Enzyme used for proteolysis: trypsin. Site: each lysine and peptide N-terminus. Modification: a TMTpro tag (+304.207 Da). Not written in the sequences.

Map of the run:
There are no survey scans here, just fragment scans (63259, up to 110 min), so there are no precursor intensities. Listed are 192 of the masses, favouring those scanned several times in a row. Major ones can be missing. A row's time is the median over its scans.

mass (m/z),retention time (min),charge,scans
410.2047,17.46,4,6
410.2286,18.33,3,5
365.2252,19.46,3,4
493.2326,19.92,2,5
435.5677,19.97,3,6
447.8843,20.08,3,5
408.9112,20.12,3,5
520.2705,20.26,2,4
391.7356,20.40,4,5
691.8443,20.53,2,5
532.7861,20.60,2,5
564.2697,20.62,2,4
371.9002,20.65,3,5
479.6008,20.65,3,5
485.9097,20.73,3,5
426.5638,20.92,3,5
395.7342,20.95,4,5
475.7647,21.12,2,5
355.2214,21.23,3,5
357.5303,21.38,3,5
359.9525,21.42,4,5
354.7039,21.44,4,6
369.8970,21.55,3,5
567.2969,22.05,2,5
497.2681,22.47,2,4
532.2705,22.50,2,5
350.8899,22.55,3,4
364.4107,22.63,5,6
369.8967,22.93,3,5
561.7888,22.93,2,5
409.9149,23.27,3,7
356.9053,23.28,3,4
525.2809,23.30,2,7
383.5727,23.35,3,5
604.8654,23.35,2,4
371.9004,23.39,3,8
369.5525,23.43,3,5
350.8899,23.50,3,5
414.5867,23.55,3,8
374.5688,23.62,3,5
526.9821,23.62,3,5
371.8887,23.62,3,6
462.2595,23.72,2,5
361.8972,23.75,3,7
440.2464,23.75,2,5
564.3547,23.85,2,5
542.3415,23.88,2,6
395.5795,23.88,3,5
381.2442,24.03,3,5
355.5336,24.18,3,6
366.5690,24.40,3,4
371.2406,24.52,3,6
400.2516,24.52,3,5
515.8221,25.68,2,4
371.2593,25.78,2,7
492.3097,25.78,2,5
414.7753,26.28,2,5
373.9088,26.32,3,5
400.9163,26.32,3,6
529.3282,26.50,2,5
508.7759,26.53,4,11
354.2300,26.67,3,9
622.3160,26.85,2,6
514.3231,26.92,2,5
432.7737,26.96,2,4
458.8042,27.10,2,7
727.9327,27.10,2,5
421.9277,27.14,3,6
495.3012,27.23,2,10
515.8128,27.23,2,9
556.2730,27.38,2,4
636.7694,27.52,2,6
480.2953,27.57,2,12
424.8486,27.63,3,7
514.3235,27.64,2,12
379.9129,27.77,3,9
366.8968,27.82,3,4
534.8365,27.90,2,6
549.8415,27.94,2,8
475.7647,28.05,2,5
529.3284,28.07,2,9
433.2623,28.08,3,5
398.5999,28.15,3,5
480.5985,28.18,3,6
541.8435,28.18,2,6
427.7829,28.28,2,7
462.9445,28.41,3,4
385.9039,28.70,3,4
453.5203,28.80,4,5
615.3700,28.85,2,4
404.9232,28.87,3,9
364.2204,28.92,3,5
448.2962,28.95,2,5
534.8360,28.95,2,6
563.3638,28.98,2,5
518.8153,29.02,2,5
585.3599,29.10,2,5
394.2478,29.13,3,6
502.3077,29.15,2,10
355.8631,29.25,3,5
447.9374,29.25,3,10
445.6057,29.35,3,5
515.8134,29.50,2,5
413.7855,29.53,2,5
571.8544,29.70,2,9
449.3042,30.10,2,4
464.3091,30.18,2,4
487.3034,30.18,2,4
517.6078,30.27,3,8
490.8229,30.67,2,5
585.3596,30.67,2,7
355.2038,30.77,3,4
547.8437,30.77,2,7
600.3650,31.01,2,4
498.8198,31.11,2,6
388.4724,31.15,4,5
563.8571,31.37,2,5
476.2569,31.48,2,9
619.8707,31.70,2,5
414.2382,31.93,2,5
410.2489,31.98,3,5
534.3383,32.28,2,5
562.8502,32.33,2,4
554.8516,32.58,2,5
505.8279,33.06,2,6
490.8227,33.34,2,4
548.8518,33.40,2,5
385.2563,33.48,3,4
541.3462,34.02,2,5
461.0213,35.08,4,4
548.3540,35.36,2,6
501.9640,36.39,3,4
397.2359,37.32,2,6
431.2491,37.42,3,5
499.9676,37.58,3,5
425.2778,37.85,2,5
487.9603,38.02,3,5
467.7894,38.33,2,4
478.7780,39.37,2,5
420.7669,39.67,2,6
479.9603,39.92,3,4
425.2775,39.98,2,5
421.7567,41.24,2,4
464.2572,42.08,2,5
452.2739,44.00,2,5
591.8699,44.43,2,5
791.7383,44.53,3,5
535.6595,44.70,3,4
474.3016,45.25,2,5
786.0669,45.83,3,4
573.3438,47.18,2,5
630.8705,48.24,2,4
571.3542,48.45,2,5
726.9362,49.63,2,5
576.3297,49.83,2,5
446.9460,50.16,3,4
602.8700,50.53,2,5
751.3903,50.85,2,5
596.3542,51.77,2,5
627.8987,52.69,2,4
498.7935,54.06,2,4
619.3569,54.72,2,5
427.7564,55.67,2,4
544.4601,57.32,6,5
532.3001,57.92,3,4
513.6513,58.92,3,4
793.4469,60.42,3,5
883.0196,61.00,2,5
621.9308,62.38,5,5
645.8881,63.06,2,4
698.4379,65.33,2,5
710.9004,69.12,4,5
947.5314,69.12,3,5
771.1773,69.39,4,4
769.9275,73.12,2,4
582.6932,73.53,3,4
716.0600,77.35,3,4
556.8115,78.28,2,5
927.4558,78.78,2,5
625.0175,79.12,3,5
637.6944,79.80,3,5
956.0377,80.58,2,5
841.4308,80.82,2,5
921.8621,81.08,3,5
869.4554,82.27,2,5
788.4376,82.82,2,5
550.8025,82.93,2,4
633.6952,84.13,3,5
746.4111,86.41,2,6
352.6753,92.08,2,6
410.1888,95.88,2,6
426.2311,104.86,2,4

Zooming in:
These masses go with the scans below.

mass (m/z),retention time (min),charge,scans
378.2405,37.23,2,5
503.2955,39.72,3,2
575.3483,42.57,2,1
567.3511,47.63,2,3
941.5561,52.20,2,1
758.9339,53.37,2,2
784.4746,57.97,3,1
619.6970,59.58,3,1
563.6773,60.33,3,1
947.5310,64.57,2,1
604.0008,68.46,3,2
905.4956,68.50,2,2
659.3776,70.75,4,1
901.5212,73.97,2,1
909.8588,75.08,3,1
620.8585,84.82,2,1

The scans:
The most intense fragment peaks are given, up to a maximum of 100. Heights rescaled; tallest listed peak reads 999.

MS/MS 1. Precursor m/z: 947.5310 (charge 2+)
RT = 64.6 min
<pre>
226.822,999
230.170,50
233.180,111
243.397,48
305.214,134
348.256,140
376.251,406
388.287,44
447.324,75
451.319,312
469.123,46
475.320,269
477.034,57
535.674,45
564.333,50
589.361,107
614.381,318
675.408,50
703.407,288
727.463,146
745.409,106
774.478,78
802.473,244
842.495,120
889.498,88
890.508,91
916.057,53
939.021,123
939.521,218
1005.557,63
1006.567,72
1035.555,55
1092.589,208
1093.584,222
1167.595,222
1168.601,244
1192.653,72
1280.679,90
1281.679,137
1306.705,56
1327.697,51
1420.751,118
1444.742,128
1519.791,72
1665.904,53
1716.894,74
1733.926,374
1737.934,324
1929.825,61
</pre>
Sequence: AVNNVSYDIYK (confidence 0.99)
Peak identities: b1 (376.251), y2 (614.381), y1 (451.319), b4 (703.407), b2 (475.320), b5 (802.473), b8 M+1 (1168.601), y6 M+1 (1093.584), b8 (1167.595), precursor-NH3 2+ M+1 (939.521), y6 (1092.589), y3 (727.463), a1 (348.256), b9 M+1 (1281.679), intact tag (305.214), precursor-NH3 2+ (939.021), y4 (842.495), b3 (589.361), b6 M+1 (890.508), b9 (1280.679), b6 (889.498), a5 (774.478), a2 (447.324), y5 M+1 (1006.567), y5 (1005.557), a4 (675.408)

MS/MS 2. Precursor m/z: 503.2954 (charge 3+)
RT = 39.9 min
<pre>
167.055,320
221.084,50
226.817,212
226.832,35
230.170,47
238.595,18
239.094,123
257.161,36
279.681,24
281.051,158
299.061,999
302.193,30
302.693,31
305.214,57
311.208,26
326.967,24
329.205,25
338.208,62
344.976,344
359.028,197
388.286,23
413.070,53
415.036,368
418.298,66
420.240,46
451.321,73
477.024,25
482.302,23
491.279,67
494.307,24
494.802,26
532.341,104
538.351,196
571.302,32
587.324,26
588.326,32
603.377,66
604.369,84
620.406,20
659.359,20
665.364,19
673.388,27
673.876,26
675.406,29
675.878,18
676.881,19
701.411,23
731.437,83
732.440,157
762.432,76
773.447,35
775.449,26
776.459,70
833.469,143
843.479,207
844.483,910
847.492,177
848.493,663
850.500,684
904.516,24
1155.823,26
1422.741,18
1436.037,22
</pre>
Sequence: DALTGAHSK (confidence 0.90)
Peak identities: y2 (538.351), b6 (833.469), b3 (604.369), b5 (762.432), y1 (451.321), b2 (491.279), y3 2+ (338.208), intact tag (305.214), b1 (420.240), y3 (675.406), y3-H2O 2+ (329.205), y6 (904.516)

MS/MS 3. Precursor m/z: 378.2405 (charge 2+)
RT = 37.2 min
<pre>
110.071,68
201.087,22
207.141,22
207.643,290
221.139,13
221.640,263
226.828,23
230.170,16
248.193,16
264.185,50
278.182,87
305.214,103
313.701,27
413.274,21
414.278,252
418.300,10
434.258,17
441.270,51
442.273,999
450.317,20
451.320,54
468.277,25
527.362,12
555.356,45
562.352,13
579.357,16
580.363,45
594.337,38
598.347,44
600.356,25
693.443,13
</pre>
Sequence: no reliable match

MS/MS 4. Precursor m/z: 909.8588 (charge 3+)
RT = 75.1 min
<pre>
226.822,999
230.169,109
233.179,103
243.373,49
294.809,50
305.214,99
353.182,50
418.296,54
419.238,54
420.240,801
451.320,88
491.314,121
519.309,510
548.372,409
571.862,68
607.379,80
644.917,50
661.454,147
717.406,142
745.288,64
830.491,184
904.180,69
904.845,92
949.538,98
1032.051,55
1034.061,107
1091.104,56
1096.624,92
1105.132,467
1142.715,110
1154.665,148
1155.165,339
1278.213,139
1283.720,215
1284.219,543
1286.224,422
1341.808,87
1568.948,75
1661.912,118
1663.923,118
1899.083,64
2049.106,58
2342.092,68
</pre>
Sequence: DVPTINSQNIQAPLRDLPK (confidence 0.99)
Peak identities: b1 (420.240), b2 (519.309), y17 2+ (1105.132), y2 (548.372), y18 2+ M+1 (1155.165), b5 (830.491), y18 2+ (1154.665), y3 (661.454), b4 (717.406), a2 (491.314), y7 (1142.715), b16 2+ (1034.061), intact tag (305.214), y14 2+ (949.538), y17-NH3 2+ (1096.624), y1 (451.320), y9 (1341.808), y8 2+ (607.379), y11 (1568.948), precursor-NH3 3+ (904.180), y7 2+ (571.862), b16-H2O (2049.106)

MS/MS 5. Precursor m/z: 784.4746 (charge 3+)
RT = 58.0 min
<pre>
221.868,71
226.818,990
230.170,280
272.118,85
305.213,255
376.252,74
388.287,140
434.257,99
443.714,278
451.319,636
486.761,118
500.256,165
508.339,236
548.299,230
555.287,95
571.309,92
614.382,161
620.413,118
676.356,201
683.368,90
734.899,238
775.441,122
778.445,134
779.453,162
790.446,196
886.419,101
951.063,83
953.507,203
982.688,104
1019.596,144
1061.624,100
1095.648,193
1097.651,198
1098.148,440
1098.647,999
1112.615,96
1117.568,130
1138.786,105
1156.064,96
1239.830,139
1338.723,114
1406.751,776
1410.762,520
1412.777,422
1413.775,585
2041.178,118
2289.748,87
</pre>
Sequence: EHEGEIITGVVKK (confidence 0.99)
Peak identities: y1 (451.319), b5 2+ (443.714), intact tag (305.213), b11 2+ (734.899), b10-H2O 2+ (676.356), b6 2+ (500.256), y6 (1239.830), y6 2+ (620.413), y5 (1138.786), y3 (982.688), b5 (886.419), b1 (434.257), b2 (571.309), b12 2+ (951.063)

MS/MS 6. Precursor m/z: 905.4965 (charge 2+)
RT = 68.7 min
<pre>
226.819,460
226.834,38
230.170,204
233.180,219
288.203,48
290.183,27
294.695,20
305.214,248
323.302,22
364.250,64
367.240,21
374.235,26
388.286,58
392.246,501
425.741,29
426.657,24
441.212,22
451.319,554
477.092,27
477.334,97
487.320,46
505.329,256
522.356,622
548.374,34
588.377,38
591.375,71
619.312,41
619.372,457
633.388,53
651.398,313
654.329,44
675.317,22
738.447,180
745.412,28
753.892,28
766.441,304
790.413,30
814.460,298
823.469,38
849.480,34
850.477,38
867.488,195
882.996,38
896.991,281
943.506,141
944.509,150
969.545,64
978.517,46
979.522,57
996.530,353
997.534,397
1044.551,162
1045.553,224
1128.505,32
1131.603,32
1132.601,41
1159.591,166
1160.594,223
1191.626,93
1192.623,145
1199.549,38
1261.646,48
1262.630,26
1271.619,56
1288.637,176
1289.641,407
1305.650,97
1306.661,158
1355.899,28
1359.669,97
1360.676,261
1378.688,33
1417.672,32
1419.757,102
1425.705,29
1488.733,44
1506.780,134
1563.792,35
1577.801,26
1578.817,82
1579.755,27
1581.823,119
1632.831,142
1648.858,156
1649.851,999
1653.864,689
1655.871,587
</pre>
Sequence: SLNFTEYEAK (confidence 0.99)
Peak identities: y2 (522.356), y1 (451.319), b1 (392.246), b3 (619.372), b6 M+1 (997.534), b6 (996.530), y3 (651.398), b4 (766.441), y4 (814.460), precursor-NH3 2+ (896.991), b2 (505.329), intact tag (305.214), b7 M+1 (1160.594), b5 (867.488), a4 (738.447), b8 (1288.637), b7 (1159.591), y6 (1044.551), y5 M+1 (944.509), y5 (943.506), y8 (1305.650), a2 (477.334), b9 (1359.669), y7 (1191.626), a3 (591.375), a1 (364.250), b6-H2O M+1 (979.522), b8-NH3 (1271.619), y3-H2O (633.388), b6-H2O (978.517), b2-H2O (487.320), a7 M+1 (1132.601), b5-H2O (849.480), a7 (1131.603)

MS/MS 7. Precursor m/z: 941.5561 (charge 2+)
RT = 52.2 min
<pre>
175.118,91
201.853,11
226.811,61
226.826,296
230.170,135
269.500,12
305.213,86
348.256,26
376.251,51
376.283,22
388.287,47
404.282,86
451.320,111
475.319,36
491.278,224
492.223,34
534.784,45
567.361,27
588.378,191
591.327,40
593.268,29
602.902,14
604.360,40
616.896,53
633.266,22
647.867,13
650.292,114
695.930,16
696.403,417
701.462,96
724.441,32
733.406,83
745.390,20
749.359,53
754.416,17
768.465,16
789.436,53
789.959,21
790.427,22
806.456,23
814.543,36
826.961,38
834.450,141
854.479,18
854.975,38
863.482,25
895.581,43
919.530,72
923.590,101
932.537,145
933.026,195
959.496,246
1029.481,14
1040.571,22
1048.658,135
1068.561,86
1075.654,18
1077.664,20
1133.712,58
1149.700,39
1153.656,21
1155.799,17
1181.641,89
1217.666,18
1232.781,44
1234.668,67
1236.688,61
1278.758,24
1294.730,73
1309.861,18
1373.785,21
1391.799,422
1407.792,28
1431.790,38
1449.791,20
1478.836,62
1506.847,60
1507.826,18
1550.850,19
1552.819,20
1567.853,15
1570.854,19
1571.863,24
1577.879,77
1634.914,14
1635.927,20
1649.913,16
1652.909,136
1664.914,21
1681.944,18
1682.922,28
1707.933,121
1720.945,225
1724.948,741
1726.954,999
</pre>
Sequence: VAEETPHLIHK (confidence 0.99)
Peak identities: y2 (588.378), b5 (834.450), y6 (1048.658), y1 (451.320), y3 (701.462), b8 (1181.641), b7 (1068.561), b1 (404.282), intact tag (305.213), b4 (733.406), b9 (1294.730), y10 (1478.836), b7 2+ (534.784), b8 2+ (591.327), b3 (604.360), y7 (1149.700), b10 (1431.790), b2 (475.319), y4 (814.543), y9 (1407.792), y8 (1278.758), a5 (806.456), a1 (376.283), a7 (1040.571), a8 (1153.656), b9 2+ (647.867)

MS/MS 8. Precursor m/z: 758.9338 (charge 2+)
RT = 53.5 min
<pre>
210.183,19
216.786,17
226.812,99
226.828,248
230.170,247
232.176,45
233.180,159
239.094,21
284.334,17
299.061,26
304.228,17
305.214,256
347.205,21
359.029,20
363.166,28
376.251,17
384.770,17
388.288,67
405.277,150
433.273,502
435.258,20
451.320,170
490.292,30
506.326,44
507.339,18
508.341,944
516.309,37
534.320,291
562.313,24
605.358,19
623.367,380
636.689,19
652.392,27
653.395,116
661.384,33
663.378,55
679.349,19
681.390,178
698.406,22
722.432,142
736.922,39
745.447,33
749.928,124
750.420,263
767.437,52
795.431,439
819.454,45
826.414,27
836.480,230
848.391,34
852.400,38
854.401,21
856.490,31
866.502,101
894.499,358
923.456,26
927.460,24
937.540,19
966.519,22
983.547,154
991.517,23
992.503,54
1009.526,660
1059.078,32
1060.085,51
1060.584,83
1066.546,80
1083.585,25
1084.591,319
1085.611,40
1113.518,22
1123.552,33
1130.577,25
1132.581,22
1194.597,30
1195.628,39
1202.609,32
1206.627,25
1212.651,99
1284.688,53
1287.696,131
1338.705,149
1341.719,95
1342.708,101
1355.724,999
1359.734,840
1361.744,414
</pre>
Sequence: AGDIGFGSGK (confidence 0.65); alternatively other (confidence 0.35)
Peak identities: y2 (508.341), b8 (1009.526), b2 (433.273), y8 (1084.591), precursor-NH3 2+ (750.420), intact tag (305.214), y1 (451.320), a2 (405.277), precursor-H2O 2+ (749.928), b9 (1066.546), b4 (661.384), y6 (856.490), y4 (652.392), y9-H2O 2+ (562.313), b8-H2O (991.517), b1 (376.251)

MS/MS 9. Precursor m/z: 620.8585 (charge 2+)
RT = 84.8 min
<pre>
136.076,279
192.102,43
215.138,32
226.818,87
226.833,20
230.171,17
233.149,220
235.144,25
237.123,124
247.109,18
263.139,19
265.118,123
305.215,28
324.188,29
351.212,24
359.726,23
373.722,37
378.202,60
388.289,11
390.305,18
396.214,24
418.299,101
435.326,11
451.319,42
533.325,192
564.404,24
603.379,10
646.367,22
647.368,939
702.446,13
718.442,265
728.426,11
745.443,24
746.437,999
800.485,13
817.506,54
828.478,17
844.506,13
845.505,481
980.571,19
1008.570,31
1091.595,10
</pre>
Sequence: LDNVVYTL (confidence 0.99)
Peak identities: b4 (746.437), b3 (647.368), b5 (845.505), immonium Y (136.076), a4 (718.442), y2 (233.149), b2 (533.325), internal-YT-CO (237.123), internal-YT (265.118), b1 (418.299), y3-H2O (378.202), a5 (817.506), y2-H2O (215.138), b6 (1008.570), intact tag (305.215), internal-VY-CO (235.144), y3 (396.214), a6 (980.571), internal-VY (263.139), internal-YT-H2O (247.109), a1 (390.305), b5-NH3 (828.478), b4-H2O (728.426)

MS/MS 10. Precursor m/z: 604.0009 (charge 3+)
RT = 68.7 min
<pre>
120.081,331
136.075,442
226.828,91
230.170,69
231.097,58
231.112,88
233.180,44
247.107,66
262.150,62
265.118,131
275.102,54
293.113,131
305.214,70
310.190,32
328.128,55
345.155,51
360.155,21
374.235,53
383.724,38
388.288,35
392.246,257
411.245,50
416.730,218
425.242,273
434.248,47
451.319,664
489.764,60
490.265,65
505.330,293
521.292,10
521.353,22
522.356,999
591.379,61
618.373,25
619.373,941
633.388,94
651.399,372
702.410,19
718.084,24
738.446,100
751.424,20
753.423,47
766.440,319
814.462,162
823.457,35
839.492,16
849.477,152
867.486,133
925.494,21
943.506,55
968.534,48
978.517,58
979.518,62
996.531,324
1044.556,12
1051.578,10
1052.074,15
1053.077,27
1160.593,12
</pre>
Same neutral mass as scan 6, in a different charge state and at about the same time. Recurring here: scan 6's b5, b6, y1, y2, y3, y4, y5 and y6.
Sequence: SLNFTEYEAK (confidence 0.99)
Peak identities: y2 (522.356), b3 (619.373), y1 (451.319), immonium Y (136.075), y3 (651.399), immonium F (120.081), b6 (996.531), b4 (766.440), b2 (505.330), b1 (392.246), y4 (814.462), b5-H2O (849.477), b5 (867.486), internal-EY (293.113), internal-EY-CO (265.118), a4 (738.446), y3-H2O (633.388), intact tag (305.214), b6-H2O M+1 (979.518), a3 (591.379), b6-H2O (978.517), internal-TE (231.097), y5 (943.506), internal-EY-H2O (275.102), a6 (968.534), y5-H2O (925.494), a5 (839.492), y6 (1044.556)

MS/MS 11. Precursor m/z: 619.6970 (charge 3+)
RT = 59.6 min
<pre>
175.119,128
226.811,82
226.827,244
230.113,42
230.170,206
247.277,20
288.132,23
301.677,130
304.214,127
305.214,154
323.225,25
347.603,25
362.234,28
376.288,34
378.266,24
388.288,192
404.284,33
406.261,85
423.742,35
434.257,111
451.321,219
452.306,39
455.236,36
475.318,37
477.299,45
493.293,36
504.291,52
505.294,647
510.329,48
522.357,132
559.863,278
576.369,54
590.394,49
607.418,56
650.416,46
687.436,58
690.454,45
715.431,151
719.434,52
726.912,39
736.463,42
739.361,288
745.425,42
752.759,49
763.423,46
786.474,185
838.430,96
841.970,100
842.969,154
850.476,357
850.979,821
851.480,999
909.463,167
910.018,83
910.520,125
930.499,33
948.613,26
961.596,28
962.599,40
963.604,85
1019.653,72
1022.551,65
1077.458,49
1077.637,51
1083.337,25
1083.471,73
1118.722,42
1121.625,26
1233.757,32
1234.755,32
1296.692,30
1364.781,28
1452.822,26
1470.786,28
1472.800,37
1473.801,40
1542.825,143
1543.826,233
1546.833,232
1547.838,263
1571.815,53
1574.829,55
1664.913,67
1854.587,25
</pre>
Sequence: TSMDVAIVEKR (confidence 0.99)
Peak identities: b4 (739.361), y7 2+ (559.863), b6 (909.463), intact tag (305.214), y1 (175.119), y2 2+ (304.214), b5 (838.430), b1 (406.261), y6 (1019.653), b7 (1022.551), y2 (607.418), y3-NH3 (719.434), y2-NH3 (590.394), y6 2+ (510.329), y7 (1118.722), y3 (736.463), b2 (493.293), y8 M+1 (1234.755), y8 (1233.757), y9 (1364.781), y5 (948.613), b8 (1121.625), a1 (378.266)

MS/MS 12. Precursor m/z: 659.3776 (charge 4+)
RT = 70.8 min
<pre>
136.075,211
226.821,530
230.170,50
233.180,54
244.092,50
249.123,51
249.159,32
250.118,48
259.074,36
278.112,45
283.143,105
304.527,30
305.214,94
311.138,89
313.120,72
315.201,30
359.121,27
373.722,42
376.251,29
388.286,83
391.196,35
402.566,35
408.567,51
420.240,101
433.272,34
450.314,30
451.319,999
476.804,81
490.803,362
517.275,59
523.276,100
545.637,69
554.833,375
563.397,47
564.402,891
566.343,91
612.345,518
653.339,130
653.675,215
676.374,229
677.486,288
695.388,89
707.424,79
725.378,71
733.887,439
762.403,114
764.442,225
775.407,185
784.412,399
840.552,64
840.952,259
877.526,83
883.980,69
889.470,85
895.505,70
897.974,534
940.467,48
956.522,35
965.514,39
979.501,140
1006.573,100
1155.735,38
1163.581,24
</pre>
Sequence: DQKQDQDTLNYLIK (confidence 0.99)
Peak identities: y1 (451.319), y2 (564.402), b10 2+ (897.974), b5 2+ (612.345), b7 2+ (733.887), b8 2+ (784.412), b4 2+ (554.833), b3 2+ (490.803), y3 (677.486), b9 2+ (840.952), b6 2+ (676.374), immonium Y (136.075), b8-H2O 2+ (775.407), b11 2+ (979.501), b1 (420.240), intact tag (305.214), b7-NH3 2+ (725.378), y4 (840.552), internal-QD (244.092), internal-NY-CO (250.118), internal-NY (278.112), internal-LNY (391.196), internal-DQD (359.121)

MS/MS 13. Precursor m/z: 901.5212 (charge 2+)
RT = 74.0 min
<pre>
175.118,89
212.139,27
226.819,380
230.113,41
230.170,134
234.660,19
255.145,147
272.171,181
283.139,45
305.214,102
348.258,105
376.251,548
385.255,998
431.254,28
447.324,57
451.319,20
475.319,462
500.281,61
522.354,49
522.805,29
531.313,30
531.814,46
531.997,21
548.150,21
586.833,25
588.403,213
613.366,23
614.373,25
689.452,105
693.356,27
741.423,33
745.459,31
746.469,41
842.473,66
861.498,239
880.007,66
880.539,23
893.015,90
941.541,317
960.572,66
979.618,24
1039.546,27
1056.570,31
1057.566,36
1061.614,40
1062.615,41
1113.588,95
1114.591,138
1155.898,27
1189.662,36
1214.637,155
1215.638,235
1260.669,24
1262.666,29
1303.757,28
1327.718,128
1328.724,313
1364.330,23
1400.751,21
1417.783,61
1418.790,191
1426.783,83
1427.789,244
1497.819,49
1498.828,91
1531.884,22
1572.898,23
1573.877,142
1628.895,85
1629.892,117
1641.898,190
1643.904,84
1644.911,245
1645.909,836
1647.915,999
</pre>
Sequence: AVITGDVTQIDLPR (confidence 0.99)
Peak identities: y3 (385.255), b1 (376.251), b2 (475.319), y8 (941.541), b6 (861.498), b3 (588.403), y2 (272.171), y11 (1214.637), y2-NH3 (255.145), y12 (1327.718), b4 (689.452), a1 (348.258), intact tag (305.214), y10 (1113.588), y1 (175.118), y13 (1426.783), b7 (960.572), y7 (842.473), b11 (1417.783), y4 (500.281), a2 (447.324), b8 M+1 (1062.615), internal-TQ (230.113), b5 (746.469), b8 (1061.614), y9 M+1 (1057.566), b9 (1189.662), y6 (741.423), y9 (1056.570), y9-NH3 (1039.546), y5 (613.366), b11-NH3 (1400.751)

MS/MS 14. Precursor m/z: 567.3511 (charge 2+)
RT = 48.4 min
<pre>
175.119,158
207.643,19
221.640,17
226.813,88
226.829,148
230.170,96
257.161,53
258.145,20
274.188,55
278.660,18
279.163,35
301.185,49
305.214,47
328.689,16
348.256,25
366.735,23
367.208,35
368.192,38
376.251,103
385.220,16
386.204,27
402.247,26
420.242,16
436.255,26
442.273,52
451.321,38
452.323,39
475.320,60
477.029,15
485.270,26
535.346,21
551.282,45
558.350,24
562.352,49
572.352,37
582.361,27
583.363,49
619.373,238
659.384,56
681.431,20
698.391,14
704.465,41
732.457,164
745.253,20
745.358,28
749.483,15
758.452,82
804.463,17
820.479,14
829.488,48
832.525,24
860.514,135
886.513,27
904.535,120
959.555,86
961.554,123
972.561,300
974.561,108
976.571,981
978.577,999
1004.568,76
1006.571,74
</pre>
Sequence: AVSGLQVR (confidence 0.99)
Peak identities: b4 (619.373), b5 (732.457), y1 (175.119), b6 (860.514), b1 (376.251), y7 (758.452), b2 (475.320), y6 (659.384), y2 (274.188), y2-NH3 (257.161), b3 (562.352), intact tag (305.214), a5 (704.465), y5 (572.352), internal-SGLQ (386.204), y3 (402.247), a1 (348.256), a6 (832.525), precursor-H2O 2+ (558.350), internal-SGL (258.145), y3-NH3 (385.220)

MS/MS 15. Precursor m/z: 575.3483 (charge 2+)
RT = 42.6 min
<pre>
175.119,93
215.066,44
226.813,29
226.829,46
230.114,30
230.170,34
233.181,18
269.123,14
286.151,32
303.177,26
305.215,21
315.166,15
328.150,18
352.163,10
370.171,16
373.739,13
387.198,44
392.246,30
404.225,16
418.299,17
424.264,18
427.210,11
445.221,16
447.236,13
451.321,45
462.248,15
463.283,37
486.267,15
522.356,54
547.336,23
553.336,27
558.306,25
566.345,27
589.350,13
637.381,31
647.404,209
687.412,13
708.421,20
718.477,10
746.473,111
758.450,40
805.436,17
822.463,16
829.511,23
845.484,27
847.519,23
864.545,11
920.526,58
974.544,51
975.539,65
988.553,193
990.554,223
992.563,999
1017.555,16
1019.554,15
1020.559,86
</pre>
Sequence: SALAVTQR (confidence 0.99)
Peak identities: b4 (647.404), b5 (746.473), y1 (175.119), y3-NH3 (387.198), y7 (758.450), b2 (463.283), y2-NH3 (286.151), b1 (392.246), precursor-H2O 2+ (566.345), y2 (303.177), b6-H2O (829.511), b6 (847.519), intact tag (305.215), y3 (404.225), y4-NH3 (486.267), y6 (687.412), a5 (718.477)

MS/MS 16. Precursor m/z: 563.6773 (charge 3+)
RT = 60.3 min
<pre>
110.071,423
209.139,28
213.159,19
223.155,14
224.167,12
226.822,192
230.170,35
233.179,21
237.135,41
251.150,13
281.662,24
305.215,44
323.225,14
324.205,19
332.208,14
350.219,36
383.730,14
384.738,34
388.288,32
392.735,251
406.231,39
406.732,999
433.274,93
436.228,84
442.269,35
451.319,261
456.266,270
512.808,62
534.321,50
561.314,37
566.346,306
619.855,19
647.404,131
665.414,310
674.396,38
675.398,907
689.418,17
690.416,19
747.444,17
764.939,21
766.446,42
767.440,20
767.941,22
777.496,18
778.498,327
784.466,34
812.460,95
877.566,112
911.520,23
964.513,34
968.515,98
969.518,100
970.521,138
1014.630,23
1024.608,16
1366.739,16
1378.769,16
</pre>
Sequence: QEIHVLVDK (confidence 0.60); alternatively QEIHVIVDK (confidence 0.35)
Peak identities, taking the likeliest candidate: b4 2+ (406.732), b3 (675.398), immonium H (110.071), y4 (778.498), y3 (665.414), y2 (566.346), b5 2+ (456.266), y1 (451.319), a3 (647.404), y5 (877.566), b4 (812.460), b1 (433.274), b6 2+ (512.808), a2 (534.321), intact tag (305.215), internal-HV (237.135), internal-IHV (350.219), a4 (784.466), internal-HV-CO (209.139), y6 (1014.630), b5 (911.520), y3-H2O 2+ (324.205), b8 2+ (619.855), internal-VL (213.159), b6 (1024.608), internal-IH-CO (223.155), internal-IH (251.150)

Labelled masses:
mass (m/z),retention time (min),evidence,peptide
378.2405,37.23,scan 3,unknown
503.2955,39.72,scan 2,DALTGAHSK
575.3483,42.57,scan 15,SALAVTQR
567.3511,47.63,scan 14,AVSGLQVR
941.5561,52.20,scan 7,VAEETPHLIHK
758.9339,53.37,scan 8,AGDIGFGSGK (uncertain)
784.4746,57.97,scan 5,EHEGEIITGVVKK
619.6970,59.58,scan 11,TSMDVAIVEKR
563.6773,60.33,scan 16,QEIHVLVDK (I or L uncertain)
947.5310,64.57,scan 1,AVNNVSYDIYK
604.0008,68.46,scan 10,SLNFTEYEAK
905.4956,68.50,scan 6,SLNFTEYEAK
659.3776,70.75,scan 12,DQKQDQDTLNYLIK
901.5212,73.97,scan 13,AVITGDVTQIDLPR
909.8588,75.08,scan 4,DVPTINSQNIQAPLRDLPK
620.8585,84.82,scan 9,LDNVVYTL